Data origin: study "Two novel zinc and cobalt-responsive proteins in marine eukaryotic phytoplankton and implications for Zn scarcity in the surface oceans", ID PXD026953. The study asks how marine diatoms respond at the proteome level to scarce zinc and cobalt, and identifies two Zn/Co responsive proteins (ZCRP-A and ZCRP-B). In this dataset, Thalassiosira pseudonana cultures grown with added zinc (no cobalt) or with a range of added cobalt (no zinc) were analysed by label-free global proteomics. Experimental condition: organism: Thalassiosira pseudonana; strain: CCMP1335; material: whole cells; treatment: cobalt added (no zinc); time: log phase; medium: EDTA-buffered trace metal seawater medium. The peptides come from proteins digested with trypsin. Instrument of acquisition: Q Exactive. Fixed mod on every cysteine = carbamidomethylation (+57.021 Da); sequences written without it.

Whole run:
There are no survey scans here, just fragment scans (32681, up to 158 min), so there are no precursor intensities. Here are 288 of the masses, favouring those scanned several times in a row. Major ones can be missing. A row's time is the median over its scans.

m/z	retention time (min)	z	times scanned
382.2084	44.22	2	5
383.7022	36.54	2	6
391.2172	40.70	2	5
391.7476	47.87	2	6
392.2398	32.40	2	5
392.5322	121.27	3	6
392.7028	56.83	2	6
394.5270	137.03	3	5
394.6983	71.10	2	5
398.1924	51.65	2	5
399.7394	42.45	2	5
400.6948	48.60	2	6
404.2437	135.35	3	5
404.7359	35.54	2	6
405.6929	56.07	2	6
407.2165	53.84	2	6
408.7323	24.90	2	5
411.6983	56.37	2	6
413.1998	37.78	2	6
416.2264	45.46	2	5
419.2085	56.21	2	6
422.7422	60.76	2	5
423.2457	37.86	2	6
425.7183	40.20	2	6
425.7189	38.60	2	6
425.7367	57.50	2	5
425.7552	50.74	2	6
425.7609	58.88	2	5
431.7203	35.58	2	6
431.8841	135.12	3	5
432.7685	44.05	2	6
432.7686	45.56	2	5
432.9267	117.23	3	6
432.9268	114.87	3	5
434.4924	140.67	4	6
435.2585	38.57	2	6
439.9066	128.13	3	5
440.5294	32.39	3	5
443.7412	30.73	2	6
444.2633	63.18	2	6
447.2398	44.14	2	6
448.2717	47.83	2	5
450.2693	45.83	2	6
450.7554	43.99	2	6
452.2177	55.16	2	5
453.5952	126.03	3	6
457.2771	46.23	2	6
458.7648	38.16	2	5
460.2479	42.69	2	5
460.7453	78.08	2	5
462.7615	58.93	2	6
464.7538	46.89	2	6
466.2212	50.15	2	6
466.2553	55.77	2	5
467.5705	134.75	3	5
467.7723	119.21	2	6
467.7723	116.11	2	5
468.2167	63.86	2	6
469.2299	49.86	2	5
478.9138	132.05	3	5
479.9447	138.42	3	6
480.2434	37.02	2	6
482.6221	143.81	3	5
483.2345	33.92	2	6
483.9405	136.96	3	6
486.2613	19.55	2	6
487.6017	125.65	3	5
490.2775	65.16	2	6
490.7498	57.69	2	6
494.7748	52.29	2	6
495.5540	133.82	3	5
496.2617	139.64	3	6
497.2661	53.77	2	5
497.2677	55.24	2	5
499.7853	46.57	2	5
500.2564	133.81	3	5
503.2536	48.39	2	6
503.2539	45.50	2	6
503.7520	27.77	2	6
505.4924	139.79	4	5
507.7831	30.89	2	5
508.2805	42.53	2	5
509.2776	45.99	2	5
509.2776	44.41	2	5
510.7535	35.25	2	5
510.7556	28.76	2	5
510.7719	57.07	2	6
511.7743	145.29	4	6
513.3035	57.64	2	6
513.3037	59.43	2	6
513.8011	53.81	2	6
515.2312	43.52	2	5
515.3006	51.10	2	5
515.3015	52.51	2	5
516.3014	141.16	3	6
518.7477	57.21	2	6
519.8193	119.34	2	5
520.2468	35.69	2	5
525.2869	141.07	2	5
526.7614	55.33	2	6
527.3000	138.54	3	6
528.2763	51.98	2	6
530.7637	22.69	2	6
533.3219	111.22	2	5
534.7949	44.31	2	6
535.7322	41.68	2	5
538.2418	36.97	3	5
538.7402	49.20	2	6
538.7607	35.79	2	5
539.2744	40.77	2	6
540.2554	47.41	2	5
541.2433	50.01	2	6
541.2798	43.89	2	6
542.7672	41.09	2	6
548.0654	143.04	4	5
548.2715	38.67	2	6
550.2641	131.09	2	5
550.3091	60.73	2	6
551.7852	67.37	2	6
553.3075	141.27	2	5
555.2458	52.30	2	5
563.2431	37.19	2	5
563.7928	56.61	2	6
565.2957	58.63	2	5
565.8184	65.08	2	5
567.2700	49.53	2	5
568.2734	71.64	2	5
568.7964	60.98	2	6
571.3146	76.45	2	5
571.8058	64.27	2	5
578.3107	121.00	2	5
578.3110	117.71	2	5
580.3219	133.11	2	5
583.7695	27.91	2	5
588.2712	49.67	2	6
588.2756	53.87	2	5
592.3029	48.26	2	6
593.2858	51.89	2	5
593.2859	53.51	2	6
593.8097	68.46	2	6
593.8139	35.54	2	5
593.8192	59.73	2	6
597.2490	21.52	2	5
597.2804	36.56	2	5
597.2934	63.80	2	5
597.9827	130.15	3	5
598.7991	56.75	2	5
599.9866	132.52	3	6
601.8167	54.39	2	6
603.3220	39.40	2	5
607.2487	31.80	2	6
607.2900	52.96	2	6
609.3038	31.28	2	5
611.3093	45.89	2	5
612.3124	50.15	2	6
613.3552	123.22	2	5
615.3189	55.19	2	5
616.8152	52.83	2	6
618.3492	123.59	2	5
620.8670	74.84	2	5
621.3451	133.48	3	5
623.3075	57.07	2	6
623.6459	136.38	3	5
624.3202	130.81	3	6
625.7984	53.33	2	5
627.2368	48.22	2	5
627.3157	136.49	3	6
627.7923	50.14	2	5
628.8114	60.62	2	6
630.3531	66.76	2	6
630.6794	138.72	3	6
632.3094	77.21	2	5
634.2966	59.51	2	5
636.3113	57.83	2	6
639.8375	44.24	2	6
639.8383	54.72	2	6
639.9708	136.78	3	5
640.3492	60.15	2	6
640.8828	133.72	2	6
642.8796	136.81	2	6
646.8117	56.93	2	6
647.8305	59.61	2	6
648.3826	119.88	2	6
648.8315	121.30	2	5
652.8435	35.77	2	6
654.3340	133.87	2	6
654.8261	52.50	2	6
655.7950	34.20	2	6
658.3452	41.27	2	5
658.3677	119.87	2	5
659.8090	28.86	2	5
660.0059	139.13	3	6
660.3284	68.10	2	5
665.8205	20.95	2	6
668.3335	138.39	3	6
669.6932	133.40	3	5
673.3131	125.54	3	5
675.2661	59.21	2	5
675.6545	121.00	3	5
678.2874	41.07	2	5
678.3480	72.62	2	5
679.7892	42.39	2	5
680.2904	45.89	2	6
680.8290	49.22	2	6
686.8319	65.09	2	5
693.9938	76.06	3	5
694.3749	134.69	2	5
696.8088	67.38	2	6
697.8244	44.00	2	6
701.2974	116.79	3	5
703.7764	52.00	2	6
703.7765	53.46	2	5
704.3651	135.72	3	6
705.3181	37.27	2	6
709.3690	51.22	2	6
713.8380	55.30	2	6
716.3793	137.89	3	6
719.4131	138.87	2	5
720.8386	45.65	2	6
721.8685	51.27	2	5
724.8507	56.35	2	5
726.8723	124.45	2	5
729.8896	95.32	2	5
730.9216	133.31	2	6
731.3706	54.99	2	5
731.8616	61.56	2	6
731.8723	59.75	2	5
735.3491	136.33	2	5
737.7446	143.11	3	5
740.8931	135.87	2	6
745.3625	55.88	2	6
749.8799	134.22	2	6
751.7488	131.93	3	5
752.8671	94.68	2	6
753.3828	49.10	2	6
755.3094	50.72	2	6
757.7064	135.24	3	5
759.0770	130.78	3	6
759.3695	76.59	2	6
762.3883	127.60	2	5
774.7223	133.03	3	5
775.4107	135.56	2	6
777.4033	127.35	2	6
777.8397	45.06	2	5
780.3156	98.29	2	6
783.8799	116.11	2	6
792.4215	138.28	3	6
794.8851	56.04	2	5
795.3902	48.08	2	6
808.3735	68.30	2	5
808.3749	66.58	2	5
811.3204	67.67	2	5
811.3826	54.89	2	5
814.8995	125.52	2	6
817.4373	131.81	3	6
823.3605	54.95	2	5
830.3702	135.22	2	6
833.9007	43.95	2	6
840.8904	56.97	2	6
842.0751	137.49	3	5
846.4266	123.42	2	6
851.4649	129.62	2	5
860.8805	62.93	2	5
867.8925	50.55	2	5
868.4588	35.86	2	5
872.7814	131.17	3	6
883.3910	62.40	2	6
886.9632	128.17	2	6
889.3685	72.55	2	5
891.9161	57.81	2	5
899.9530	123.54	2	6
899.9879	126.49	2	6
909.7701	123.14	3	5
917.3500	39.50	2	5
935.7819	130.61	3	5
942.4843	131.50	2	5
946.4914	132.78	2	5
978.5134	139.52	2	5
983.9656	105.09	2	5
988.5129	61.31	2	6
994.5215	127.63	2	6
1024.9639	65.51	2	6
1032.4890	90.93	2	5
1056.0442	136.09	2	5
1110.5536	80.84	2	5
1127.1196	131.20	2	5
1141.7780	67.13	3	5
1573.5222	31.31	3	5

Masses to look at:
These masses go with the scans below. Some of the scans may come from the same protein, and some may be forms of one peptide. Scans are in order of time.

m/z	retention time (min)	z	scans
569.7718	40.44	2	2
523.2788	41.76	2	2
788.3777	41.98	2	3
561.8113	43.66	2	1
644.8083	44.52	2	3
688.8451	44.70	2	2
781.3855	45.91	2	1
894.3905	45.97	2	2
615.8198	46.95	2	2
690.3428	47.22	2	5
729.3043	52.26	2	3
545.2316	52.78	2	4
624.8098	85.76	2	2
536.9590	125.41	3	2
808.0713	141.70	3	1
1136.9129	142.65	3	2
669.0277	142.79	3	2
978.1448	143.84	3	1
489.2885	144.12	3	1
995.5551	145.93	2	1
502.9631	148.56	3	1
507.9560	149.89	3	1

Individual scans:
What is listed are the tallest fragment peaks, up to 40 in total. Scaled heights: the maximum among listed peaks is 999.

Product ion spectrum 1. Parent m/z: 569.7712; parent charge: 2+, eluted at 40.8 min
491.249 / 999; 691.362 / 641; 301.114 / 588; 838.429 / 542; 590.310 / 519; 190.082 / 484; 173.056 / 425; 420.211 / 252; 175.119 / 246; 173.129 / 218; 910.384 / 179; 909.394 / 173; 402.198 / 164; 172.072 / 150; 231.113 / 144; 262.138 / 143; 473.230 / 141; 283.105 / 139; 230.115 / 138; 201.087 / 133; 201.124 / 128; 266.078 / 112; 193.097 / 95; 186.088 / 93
Sequence: no peptide assigned

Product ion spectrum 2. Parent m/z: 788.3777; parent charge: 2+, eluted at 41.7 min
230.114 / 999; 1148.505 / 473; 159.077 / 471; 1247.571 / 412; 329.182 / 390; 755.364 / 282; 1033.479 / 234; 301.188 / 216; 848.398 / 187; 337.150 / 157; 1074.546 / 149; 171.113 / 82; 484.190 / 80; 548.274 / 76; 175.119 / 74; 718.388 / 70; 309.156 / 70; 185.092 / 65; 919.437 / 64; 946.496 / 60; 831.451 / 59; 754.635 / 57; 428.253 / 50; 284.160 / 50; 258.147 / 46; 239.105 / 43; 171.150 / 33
Sequence: SAAVVDNADEEQSLK (firm)
Protein: Uncharacterized protein (THAPSDRAFT_25294, B8CEA8, Thalassiosira pseudonana)
Fragment matches: 159.077: b2, 171.113: int AV, 230.114: b3, 301.188: a4, 329.182: b4, 428.253: b5, 848.398: y7, 919.437: y8, 1033.479: y9, 1148.505: y10, 1247.571: y11

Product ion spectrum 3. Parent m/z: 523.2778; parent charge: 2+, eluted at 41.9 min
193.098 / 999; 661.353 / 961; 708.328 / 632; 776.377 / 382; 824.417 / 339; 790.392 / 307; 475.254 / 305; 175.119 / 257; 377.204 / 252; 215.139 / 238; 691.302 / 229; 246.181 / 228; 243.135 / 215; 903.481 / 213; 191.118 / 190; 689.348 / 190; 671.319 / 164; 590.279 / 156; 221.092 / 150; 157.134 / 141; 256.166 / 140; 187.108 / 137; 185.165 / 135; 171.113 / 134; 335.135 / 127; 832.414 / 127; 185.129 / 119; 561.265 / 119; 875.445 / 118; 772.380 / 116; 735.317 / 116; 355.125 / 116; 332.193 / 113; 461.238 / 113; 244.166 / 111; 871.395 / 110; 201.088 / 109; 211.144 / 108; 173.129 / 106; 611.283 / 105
Sequence: GLVSVEEGGAK (good)
Protein: arginine--tRNA ligase (THAPSDRAFT_42213, B8CBA7, Thalassiosira pseudonana)
Fragment matches: 171.113: b2, 332.193: y4, 461.238: y5, 590.279: y6, 689.348: y7, 776.377: y8, 875.445: y9

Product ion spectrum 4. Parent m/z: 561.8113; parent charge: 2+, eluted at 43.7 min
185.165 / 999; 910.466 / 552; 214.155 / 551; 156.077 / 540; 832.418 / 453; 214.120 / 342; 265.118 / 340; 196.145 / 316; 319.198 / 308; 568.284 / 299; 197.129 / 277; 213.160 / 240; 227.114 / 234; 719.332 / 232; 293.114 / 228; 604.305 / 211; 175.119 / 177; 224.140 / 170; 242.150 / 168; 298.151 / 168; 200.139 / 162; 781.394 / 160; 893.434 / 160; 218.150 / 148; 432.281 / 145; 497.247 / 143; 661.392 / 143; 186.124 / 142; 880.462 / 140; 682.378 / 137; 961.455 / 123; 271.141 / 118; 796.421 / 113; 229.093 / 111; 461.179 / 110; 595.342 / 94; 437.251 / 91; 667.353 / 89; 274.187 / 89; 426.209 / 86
Sequence: LVNNSYITAK (firm)
Protein: Metalloprotease (ftsH, B8BVM2, Thalassiosira pseudonana)
Fragment matches: 185.165: a2, 200.139: y2-18, 213.160: b2, 218.150: y2, 319.198: y3, 432.281: y4, 595.342: y5, 682.378: y6, 796.421: y7, 893.434: y8-17, 910.466: y8

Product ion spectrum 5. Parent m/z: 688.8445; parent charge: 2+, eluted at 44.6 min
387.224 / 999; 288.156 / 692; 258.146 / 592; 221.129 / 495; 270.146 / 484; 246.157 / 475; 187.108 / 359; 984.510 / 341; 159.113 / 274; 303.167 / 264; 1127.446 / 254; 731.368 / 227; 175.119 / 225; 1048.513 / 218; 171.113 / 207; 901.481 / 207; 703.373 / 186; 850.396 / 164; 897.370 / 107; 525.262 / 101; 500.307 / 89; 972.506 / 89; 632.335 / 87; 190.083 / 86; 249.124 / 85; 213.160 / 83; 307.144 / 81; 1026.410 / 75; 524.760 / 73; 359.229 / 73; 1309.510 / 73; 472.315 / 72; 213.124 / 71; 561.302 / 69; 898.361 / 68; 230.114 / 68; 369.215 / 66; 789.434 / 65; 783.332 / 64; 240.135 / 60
Sequence: SVAAPTM(ox)AASLDAR (firm)
Protein: 6-phosphogluconate dehydrogenase, decarboxylating (PGD1, B8BZH6, Thalassiosira pseudonana)
Fragment matches: 159.113: a2, 175.119: y1, 187.108: b2, 230.114: int AAS, 240.135: b3-18, 246.157: y2, 258.146: b3, 270.146: int APT, 524.760: y10^2+, 561.302: y5, 632.335: y6, 703.373: y7, 984.510: y10-64, 1048.513: y10

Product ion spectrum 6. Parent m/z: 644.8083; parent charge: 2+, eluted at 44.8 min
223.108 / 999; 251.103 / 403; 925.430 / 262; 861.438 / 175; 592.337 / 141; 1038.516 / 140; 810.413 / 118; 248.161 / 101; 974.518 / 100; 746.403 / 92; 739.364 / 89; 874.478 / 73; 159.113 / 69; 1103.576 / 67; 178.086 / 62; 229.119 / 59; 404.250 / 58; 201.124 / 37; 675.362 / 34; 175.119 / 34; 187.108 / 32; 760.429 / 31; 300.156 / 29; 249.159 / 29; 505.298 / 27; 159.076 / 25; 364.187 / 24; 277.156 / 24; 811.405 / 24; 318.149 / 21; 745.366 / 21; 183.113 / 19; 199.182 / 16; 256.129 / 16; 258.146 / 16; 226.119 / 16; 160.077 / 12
Sequence: SYLDAM(ox)STGVTK (firm)
Protein: Diatom pyrenoid component 2 domain-containing protein (THAPSDRAFT_1786, B8BRY1, Thalassiosira pseudonana)
Fragment matches: 159.076: int TG, 183.113: int VT-18, 201.124: int VT, 223.108: a2, 229.119: int LD, 248.161: y2, 249.159: int YL-28, 251.103: b2, 258.146: int TGV, 277.156: int YL, 300.156: int LDA, 364.187: b3, 404.250: y4, 505.298: y5, 592.337: y6, 739.364: y7, 746.403: y8-64, 861.438: y9-64, 925.430: y9, 974.518: y10-64, 1038.516: y10

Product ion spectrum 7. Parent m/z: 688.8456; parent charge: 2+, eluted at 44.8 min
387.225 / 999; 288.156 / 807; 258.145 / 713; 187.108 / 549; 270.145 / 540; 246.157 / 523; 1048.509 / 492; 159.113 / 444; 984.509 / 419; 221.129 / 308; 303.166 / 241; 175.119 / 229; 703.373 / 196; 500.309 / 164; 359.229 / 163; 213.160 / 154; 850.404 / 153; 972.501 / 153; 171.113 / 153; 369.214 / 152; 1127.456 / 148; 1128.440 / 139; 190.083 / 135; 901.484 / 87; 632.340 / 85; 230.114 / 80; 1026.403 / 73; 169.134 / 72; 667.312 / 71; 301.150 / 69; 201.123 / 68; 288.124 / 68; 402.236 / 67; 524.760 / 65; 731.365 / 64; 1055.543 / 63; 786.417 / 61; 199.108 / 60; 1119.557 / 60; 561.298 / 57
The same precursor as scan 5 and at about the same time. The peaks in common include that scan's b3, y1, y2, y5, y6, y7, y10 and y10^2+.
Sequence: SVAAPTM(ox)AASLDAR (firm)
Protein: 6-phosphogluconate dehydrogenase, decarboxylating (PGD1, B8BZH6, Thalassiosira pseudonana)
Fragment matches: 159.113: a2, 175.119: y1, 187.108: b2, 230.114: int AAS, 246.157: y2, 258.145: b3, 270.145: int APT, 524.760: y10^2+, 561.298: y5, 632.340: y6, 703.373: y7, 850.404: y8, 984.509: y10-64, 1048.509: y10, 1055.543: y11-64, 1119.557: y11

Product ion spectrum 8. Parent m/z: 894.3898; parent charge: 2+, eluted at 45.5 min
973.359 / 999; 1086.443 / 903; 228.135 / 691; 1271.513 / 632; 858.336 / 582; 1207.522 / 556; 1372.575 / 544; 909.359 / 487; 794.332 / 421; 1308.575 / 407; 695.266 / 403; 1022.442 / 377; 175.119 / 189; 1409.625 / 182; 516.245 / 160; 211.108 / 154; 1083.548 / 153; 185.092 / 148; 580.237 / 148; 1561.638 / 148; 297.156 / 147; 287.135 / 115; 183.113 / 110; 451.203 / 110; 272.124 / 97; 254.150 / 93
Sequence: LNSTTGQIDYDEM(ox)ER (firm)
Protein: Serine hydroxymethyltransferase (THAPS_269942, B5YLQ7, Thalassiosira pseudonana)
Fragment matches: 175.119: y1, 211.108: b2-17, 228.135: b2, 287.135: y2-17, 297.156: b3-18, 451.203: y3, 516.245: y4-64, 580.237: y4, 695.266: y5, 794.332: y6-64, 858.336: y6, 909.359: y7-64, 973.359: y7, 1022.442: y8-64, 1086.443: y8, 1207.522: y10-64, 1271.513: y10, 1308.575: y11-64, 1372.575: y11, 1409.625: y12-64

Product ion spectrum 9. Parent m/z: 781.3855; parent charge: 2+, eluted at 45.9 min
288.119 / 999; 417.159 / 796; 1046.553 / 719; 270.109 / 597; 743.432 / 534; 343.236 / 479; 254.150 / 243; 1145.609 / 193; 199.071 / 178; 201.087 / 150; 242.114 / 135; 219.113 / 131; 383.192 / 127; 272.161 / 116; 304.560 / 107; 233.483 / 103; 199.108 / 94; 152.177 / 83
Sequence: (ac)-SSAEVDSTPTTTPVK (good)
Protein: Silicon transporter (SIT2, Q0QVM7, Thalassiosira pseudonana)
Fragment matches: 199.071: b2-18, 199.108: int TP, 201.087: int AE, 270.109: b3-18, 288.119: b3, 343.236: y3, 417.159: b4, 743.432: y7, 1046.553: y10, 1145.609: y11

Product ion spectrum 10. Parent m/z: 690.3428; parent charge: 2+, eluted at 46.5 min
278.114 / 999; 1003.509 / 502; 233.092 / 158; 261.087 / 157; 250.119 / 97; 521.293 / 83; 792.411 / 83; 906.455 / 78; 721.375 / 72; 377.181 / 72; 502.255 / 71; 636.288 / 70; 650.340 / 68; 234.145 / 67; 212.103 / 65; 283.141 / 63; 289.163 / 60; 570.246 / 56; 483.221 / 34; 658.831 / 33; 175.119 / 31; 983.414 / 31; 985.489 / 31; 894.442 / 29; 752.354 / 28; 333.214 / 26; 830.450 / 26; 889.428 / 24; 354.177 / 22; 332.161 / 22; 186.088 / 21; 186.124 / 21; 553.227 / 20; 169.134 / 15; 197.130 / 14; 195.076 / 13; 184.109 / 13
Sequence: YNVPNAAESTVSK (firm)
Protein: Aminotransferase (THAPSDRAFT_bd1806, B8LE80, Thalassiosira pseudonana)
Fragment matches: 169.134: int VP-28, 184.109: int PN-28, 186.088: int NA, 197.130: int VP, 212.103: int PN, 234.145: y2, 250.119: a2, 261.087: b2-17, 278.114: b2, 283.141: int PNA, 333.214: y3, 354.177: int PNAA, 377.181: b3, 483.221: int PNAAE, 502.255: y10^2+, 521.293: y5, 650.340: y6, 721.375: y7, 792.411: y8, 889.428: y9-17, 906.455: y9, 985.489: y10-18, 1003.509: y10

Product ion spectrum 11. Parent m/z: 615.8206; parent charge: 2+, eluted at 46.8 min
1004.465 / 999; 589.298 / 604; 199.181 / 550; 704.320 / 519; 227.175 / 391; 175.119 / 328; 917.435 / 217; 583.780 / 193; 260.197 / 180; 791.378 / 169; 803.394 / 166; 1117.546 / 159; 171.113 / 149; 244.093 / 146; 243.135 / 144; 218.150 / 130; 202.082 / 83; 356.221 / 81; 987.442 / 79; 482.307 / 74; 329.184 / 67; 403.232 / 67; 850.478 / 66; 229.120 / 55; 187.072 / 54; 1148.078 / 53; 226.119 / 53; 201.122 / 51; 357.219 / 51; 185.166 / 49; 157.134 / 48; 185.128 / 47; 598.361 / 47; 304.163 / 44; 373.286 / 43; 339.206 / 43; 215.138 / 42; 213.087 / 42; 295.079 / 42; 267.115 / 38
Sequence: ILSNVDGEVER (firm)
Protein: Metalloprotease (ftsH, B8BVM2, Thalassiosira pseudonana)
Fragment matches: 175.119: y1, 187.072: int GE, 199.181: a2, 201.122: int LS, 202.082: int SN, 227.175: b2, 229.120: int EV, 304.163: y2, 403.232: y3, 589.298: y5, 704.320: y6, 803.394: y7, 917.435: y8, 987.442: y9-17, 1004.465: y9, 1117.546: y10

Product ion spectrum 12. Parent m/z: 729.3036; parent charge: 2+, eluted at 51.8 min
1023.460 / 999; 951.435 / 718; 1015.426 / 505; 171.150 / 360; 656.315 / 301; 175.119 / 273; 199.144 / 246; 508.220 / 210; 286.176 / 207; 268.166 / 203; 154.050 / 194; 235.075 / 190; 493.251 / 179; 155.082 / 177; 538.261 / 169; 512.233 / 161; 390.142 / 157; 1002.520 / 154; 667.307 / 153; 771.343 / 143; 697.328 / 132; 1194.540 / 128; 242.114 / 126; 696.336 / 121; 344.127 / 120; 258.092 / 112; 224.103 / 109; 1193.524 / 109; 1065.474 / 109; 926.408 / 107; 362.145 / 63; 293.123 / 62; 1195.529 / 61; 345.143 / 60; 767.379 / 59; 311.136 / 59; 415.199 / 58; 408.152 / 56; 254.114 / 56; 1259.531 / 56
Sequence: GPSSNPM(ox)DYGFNR (good)
Protein: SCP domain-containing protein (THAPSDRAFT_bd1821, B8LEA1, Thalassiosira pseudonana)
Fragment matches: 155.082: b2, 175.119: y1, 224.103: b3-18, 242.114: b3, 311.136: b4-18, 493.251: y4, 508.220: y8^2+, 656.315: y5, 771.343: y6, 951.435: y8-64, 1015.426: y8, 1065.474: y9-64
Probably mixed in: VVSM(ox)PCVEAYER [z=2] - 199.144: b2, 286.176: b3, 538.261: y4, 667.307: y5, 926.408: y7, 1023.460: y8

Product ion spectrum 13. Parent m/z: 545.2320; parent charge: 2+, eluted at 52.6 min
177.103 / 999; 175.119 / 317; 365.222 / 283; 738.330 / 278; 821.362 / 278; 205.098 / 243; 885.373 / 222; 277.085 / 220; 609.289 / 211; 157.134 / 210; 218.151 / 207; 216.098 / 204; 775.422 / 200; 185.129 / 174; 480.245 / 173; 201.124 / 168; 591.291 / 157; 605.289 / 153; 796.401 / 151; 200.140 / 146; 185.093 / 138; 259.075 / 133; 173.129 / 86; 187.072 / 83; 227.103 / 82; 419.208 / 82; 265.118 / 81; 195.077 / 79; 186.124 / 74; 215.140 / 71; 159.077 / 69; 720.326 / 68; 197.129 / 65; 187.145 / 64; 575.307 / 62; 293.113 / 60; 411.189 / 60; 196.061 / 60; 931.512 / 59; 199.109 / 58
Sequence: GFM(ox)EEDFAK (firm)
Protein: Serine hydroxymethyltransferase (THAPS_269942, B5YLQ7, Thalassiosira pseudonana)
Fragment matches: 177.103: a2, 200.140: y2-18, 201.124: y2-17, 205.098: b2, 218.151: y2, 259.075: int M(ox)E-18, 277.085: int M(ox)E, 365.222: y3, 480.245: y4, 609.289: y5, 720.326: y6-18, 738.330: y6, 885.373: y7

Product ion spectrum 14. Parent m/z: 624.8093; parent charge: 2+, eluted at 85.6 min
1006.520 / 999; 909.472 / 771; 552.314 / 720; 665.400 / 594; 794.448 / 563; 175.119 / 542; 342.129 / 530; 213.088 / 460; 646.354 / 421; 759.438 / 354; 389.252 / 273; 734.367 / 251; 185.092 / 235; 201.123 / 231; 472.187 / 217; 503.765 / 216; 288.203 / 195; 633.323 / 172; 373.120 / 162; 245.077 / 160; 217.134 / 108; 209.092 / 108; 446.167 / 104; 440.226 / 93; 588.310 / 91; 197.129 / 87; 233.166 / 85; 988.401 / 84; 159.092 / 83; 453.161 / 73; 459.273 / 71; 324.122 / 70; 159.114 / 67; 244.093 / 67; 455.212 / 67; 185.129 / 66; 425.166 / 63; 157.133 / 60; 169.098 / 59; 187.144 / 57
Sequence: (ac)-AEPDELYTLR (firm)
Protein: Coatomer subunit epsilon (COP6, B8BXY9, Thalassiosira pseudonana)
Fragment matches: 175.119: y1, 185.092: int PD-28, 213.088: int PD, 245.077: int DE, 288.203: y2, 324.122: int EPD-18, 342.129: int EPD, 389.252: y3, 455.212: int PDEL, 503.765: y8^2+, 552.314: y4, 665.400: y5, 794.448: y6, 909.472: y7, 1006.520: y8

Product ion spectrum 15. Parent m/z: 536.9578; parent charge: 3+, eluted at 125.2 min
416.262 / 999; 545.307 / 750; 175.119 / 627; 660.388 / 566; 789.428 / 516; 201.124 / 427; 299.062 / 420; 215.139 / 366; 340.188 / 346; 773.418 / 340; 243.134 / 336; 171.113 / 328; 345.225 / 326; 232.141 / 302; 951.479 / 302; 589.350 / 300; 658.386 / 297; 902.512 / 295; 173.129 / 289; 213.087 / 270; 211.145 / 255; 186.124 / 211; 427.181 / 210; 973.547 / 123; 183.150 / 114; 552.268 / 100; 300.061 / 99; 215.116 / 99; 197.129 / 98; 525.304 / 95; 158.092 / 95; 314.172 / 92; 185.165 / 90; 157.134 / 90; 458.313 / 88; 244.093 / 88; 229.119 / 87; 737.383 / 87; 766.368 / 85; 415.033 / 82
Sequence: GKPLEPDVDLEAIGR (firm)
Protein: Metalloprotease (ftsH, B8BVM2, Thalassiosira pseudonana)
Fragment matches: 158.092: y1-17, 175.119: y1, 183.150: int PL-28, 186.124: b2, 201.124: int DL-28, 211.145: int PL, 213.087: int PD, 215.116: y2-17, 215.139: int LE-28, 229.119: int DL, 232.141: y2, 243.134: int LE, 314.172: int LEA, 340.188: int PLE, 345.225: y3, 416.262: y4, 427.181: int PDVD, 525.304: b5, 545.307: y5, 552.268: int PLEPD, 658.386: y6, 737.383: b7, 773.418: y7, 951.479: b9
Probably mixed in: VALEAMVLAR [z=2] - 171.113: b2, 458.313: y4, 589.350: y5, 660.388: y6, 789.428: y7, 902.512: y8, 973.547: y9

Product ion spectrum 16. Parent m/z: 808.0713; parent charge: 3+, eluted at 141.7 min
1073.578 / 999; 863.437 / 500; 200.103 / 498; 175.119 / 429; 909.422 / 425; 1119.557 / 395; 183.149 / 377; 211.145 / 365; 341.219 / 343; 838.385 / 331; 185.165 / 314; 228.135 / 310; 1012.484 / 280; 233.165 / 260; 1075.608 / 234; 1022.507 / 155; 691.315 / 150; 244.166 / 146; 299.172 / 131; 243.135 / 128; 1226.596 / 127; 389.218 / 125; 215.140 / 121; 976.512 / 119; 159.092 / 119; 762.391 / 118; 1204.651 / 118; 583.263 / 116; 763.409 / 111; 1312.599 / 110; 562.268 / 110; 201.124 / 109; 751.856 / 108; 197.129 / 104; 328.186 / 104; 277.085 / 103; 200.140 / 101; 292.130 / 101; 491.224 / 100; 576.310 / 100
Sequence: AQYQPEIGGEYLPLTWSNSLR (good)
Protein: SCP domain-containing protein (THAPSDRAFT_bd1821, B8LEA1, Thalassiosira pseudonana)
Fragment matches: 159.092: W immonium, 175.119: y1, 200.103: b2, 228.135: int IGG, 491.224: b4, 576.310: y5, 762.391: y6, 863.437: y7, 976.512: y8, 1073.578: y9

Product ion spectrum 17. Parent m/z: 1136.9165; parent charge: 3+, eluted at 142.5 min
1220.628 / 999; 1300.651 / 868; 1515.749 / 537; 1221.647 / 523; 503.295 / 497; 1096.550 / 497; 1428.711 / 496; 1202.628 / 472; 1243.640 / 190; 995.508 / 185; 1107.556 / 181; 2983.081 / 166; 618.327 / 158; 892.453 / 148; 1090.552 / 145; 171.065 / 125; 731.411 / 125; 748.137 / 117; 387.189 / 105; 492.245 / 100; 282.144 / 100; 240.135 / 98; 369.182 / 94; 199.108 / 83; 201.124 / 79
Sequence: AGGAGIQSHLNTIPTTSSSLSGAGFTTYLDTINR (good)
Protein: Diatom pyrenoid component 2 domain-containing protein (THAPSDRAFT_1786, B8BRY1, Thalassiosira pseudonana)
Fragment matches: 199.108: int PT, 201.124: int SL, 387.189: int PTTS, 503.295: y4, 618.327: y5, 731.411: y6, 892.453: b10, 995.508: y8, 1096.550: y9, 1107.556: b12, 1202.628: b13-18, 1220.628: b13, 1243.640: y10, 1300.651: y11, 1428.711: y13, 1515.749: y14

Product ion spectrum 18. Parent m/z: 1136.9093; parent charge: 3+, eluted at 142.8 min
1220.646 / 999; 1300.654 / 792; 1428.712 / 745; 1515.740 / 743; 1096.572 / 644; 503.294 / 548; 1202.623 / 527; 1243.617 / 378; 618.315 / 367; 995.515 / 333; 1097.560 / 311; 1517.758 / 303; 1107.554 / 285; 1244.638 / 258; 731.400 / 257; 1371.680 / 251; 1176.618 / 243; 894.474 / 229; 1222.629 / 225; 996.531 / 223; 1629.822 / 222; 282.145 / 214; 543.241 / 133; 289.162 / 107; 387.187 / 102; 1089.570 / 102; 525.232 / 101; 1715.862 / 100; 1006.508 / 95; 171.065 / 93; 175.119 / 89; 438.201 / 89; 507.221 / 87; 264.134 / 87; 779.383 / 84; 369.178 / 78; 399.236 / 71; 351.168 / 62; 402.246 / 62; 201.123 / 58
Same precursor as scan 17 and at about the same time. Recurring here: that scan's y4, y5, y6, y8, y9, y11, y13 and y14.
Sequence: AGGAGIQSHLNTIPTTSSSLSGAGFTTYLDTINR (firm)
Protein: Diatom pyrenoid component 2 domain-containing protein (THAPSDRAFT_1786, B8BRY1, Thalassiosira pseudonana)
Fragment matches: 175.119: y1, 201.123: int SL, 289.162: y2, 387.187: int PTTS, 402.246: y3, 503.294: y4, 618.315: y5, 731.400: y6, 779.383: b9, 894.474: y7, 995.515: y8, 1006.508: b11, 1096.572: y9, 1107.554: b12, 1202.623: b13-18, 1220.646: b13, 1300.654: y11, 1371.680: y12, 1428.712: y13, 1515.740: y14, 1715.862: y16

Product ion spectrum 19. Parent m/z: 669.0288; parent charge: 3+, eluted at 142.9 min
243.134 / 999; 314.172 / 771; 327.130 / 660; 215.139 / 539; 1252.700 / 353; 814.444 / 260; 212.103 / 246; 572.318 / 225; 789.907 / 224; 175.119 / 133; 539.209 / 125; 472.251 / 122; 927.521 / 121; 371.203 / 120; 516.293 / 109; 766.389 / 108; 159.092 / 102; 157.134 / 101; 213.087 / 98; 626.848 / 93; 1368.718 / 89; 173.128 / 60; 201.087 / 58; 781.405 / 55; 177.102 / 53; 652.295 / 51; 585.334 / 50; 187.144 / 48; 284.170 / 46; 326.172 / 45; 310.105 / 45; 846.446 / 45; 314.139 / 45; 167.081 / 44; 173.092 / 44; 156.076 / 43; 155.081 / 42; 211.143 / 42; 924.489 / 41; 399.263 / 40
Sequence: LEALPNDPDLLTQLTSHK (firm)
Protein: Metalloprotease (ftsH, B8BVM2, Thalassiosira pseudonana)
Fragment matches: 173.092: int EA-28, 177.102: y3-18^2+, 201.087: int EA, 211.143: int LP, 212.103: int PN, 213.087: int DP, 215.139: a2, 243.134: b2, 284.170: y2, 314.172: b3, 326.172: int PDL, 327.130: int PND, 371.203: y3, 472.251: y4, 539.209: int PNDPD, 585.334: y5, 626.848: y11^2+, 652.295: int PNDPDL, 781.405: y14-17^2+, 789.907: y14^2+, 814.444: y7, 846.446: y15^2+, 927.521: y8, 1252.700: y11

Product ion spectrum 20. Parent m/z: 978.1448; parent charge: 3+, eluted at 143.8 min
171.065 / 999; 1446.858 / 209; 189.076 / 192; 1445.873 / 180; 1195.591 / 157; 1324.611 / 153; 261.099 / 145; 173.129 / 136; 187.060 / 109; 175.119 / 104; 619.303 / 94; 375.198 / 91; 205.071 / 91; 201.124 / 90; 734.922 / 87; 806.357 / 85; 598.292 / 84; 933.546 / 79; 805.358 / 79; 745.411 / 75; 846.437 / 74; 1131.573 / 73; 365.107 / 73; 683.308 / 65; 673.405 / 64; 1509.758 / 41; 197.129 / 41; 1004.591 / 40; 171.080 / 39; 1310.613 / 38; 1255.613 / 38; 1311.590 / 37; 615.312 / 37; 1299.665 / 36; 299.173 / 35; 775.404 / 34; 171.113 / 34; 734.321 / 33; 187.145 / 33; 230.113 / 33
Sequence: KFDEALAAYDEAIALDPTNM(ox)TFINNK isolated at M+1 (tentative)
Protein: STI1/HOP DP domain-containing protein (THAPSDRAFT_3416, B8BXQ9, Thalassiosira pseudonana), if the peptide is right
Fragment matches: 375.198: y3, 598.292: y10^2+, 775.404: b7, 846.437: b8, 1195.591: y10, 1310.613: y11, 1324.611: b12

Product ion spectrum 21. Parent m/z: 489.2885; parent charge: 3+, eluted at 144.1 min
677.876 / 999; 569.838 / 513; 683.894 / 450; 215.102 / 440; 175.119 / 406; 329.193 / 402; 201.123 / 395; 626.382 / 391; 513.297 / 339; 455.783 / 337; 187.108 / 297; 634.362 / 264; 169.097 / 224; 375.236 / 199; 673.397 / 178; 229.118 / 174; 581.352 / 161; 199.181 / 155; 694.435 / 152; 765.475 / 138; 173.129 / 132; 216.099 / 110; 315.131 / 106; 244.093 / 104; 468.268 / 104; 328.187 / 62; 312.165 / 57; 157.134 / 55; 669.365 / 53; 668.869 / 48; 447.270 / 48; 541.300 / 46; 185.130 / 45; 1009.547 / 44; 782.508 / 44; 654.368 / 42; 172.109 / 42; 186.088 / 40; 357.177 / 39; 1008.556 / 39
Sequence: VDILDQALLRPGR (firm)
Protein: Metalloprotease (ftsH, B8BVM2, Thalassiosira pseudonana)
Fragment matches: 157.134: int AL-28, 175.119: y1, 185.130: int AL, 187.108: a2, 201.123: int DI-28, 215.102: b2, 216.099: int DQ-28, 229.118: int DI, 244.093: int DQ, 312.165: y3-17, 315.131: int DQA, 328.187: b3, 329.193: y3, 357.177: int LDQ, 447.270: y8-17^2+, 455.783: y8^2+, 468.268: y4-17, 513.297: y9^2+, 569.838: y10^2+, 581.352: y5-17, 626.382: y11^2+, 683.894: y12^2+, 694.435: y6-17, 765.475: y7-17, 1008.556: y9-17

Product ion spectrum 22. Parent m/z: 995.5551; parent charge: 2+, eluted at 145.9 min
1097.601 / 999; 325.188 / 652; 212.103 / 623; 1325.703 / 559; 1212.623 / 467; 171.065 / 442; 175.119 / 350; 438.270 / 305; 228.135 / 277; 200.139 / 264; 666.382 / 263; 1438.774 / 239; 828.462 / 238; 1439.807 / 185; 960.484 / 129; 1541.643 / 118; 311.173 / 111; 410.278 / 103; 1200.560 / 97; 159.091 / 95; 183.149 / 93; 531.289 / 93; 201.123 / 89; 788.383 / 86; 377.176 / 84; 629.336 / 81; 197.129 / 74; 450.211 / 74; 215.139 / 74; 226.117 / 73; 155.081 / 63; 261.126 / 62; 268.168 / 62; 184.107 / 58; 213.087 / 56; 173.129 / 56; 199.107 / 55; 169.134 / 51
Sequence: NLPNLILDPVIAGELNER (good) / NLPLNILDPVIAGELNER (speculative)
Two adjacent residues could be the other way round.
Protein: 6-phosphogluconate dehydrogenase, decarboxylating (PGD1, B8BZH6, Thalassiosira pseudonana)
Fragment matches (best match): 169.134: int PV-28, 175.119: y1, 184.107: int PN-28, 197.129: int PV, 200.139: a2, 212.103: int PN, 213.087: int DP, 228.135: b2, 325.188: b3, 438.270: int LPNL, 531.289: y4, 666.382: int PNLILD, 788.383: y7, 1097.601: y10, 1212.623: y11, 1325.703: y12, 1438.774: y13

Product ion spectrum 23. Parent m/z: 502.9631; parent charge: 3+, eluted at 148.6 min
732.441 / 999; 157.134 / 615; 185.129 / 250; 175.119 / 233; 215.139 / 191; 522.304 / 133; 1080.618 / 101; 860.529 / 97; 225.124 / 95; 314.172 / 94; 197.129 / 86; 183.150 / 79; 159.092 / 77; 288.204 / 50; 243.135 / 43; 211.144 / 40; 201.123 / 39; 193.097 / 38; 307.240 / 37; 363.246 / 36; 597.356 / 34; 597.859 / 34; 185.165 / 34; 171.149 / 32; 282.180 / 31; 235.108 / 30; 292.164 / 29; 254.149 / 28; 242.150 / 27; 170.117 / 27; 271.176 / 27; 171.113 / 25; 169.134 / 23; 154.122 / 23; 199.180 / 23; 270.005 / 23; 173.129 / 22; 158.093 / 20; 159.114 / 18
Sequence: ALELGYKPLAYLR (firm)
Protein: acetyl-CoA C-acyltransferase (THAPSDRAFT_3627, B8BYB3, Thalassiosira pseudonana)
Fragment matches: 157.134: a2, 158.093: y1-17, 171.113: int LG, 175.119: y1, 183.150: int PL-28, 185.129: b2, 211.144: int PL, 215.139: int LE-28, 225.124: int LE-18, 235.108: int AY, 243.135: int LE, 271.176: y2-17, 282.180: int PLA, 288.204: y2, 292.164: int YK, 314.172: b3, 522.304: y4, 597.356: y10^2+, 597.859: y10^2+ isotope, 732.441: y6, 860.529: y7, 1080.618: y9

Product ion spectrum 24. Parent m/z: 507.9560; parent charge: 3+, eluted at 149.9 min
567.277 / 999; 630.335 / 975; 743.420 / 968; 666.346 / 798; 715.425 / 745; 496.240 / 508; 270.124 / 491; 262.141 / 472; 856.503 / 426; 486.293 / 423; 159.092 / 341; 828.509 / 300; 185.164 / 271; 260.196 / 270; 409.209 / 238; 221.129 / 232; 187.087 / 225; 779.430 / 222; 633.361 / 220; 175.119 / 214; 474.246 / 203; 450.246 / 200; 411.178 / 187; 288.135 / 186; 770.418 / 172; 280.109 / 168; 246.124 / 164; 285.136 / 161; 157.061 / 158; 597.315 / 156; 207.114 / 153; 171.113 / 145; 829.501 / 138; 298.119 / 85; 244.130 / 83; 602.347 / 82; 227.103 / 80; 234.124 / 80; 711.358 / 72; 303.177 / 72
Sequence: RPYGVGLLVASFDK (good)
Protein: Proteasome subunit alpha type (PSA1, B8C5K1, Thalassiosira pseudonana)
Fragment matches: 171.113: int GL, 244.130: y2-18, 262.141: y2, 409.209: y3, 474.246: b4, 496.240: y4, 567.277: y5, 630.335: b6, 666.346: y6, 715.425: a7, 743.420: b7, 779.430: y7, 828.509: a8, 856.503: b8

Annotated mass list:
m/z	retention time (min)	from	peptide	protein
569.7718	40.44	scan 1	no label	-
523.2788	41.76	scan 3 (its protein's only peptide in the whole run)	GLVSVEEGGAK	arginine--tRNA ligase (B8CBA7) (rests on one peptide)
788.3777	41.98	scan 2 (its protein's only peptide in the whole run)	SAAVVDNADEEQSLK	Uncharacterized protein (B8CEA8) (rests on one peptide)
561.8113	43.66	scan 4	LVNNSYITAK	ftsH
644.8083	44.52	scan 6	SYLDAM(ox)STGVTK	Diatom pyrenoid component 2 domain-containing protein (B8BRY1)
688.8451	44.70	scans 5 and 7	SVAAPTM(ox)AASLDAR	PGD1
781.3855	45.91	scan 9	(ac)-SSAEVDSTPTTTPVK	SIT2
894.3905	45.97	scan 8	LNSTTGQIDYDEM(ox)ER	Serine hydroxymethyltransferase (B5YLQ7)
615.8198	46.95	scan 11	ILSNVDGEVER	ftsH
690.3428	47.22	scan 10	YNVPNAAESTVSK	Aminotransferase (B8LE80)
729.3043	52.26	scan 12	GPSSNPM(ox)DYGFNR	SCP domain-containing protein (B8LEA1)
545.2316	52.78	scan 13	GFM(ox)EEDFAK	Serine hydroxymethyltransferase (B5YLQ7)
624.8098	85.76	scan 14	(ac)-AEPDELYTLR	COP6
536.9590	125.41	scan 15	GKPLEPDVDLEAIGR	ftsH
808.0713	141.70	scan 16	AQYQPEIGGEYLPLTWSNSLR	SCP domain-containing protein (B8LEA1)
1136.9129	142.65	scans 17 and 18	AGGAGIQSHLNTIPTTSSSLSGAGFTTYLDTINR	Diatom pyrenoid component 2 domain-containing protein (B8BRY1)
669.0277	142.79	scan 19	LEALPNDPDLLTQLTSHK	ftsH
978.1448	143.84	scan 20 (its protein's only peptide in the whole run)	KFDEALAAYDEAIALDPTNM(ox)TFINNK isolated at M+1 (uncertain)	STI1/HOP DP domain-containing protein (B8BXQ9), if the peptide is right (rests on one peptide)
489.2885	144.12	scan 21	VDILDQALLRPGR	ftsH
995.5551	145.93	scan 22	NLPNLILDPVIAGELNER	PGD1
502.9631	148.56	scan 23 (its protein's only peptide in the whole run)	ALELGYKPLAYLR	acetyl-CoA C-acyltransferase (B8BYB3) (rests on one peptide)
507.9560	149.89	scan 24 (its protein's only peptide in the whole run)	RPYGVGLLVASFDK	PSA1 (rests on one peptide)

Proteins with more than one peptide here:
- Scans 4, 11, 15, 19 and 21: 5 peptides of Metalloprotease (ftsH, B8BVM2, Thalassiosira pseudonana). These scans cover residues 38-55, 278-290, 315-329 and 527-547 of its 581 residues.
- Scans 5, 7 and 22: 2 peptides of 6-phosphogluconate dehydrogenase, decarboxylating (PGD1, B8BZH6, Thalassiosira pseudonana). These scans cover residues 277-290 and 389-406 of its 490 residues.
- Scans 6, 17 and 18: 2 peptides of Diatom pyrenoid component 2 domain-containing protein (THAPSDRAFT_1786, B8BRY1, Thalassiosira pseudonana). These scans cover residues 189-200 and 242-275 of its 978 residues.
- Scans 8 and 13: 2 peptides of Serine hydroxymethyltransferase (THAPS_269942, B5YLQ7, Thalassiosira pseudonana). These scans cover residues 208-222 and 446-454 of its 531 residues.
- Scans 12 and 16: 2 peptides of SCP domain-containing protein (THAPSDRAFT_bd1821, B8LEA1, Thalassiosira pseudonana). These scans cover residues 270-290 and 308-320 of its 421 residues.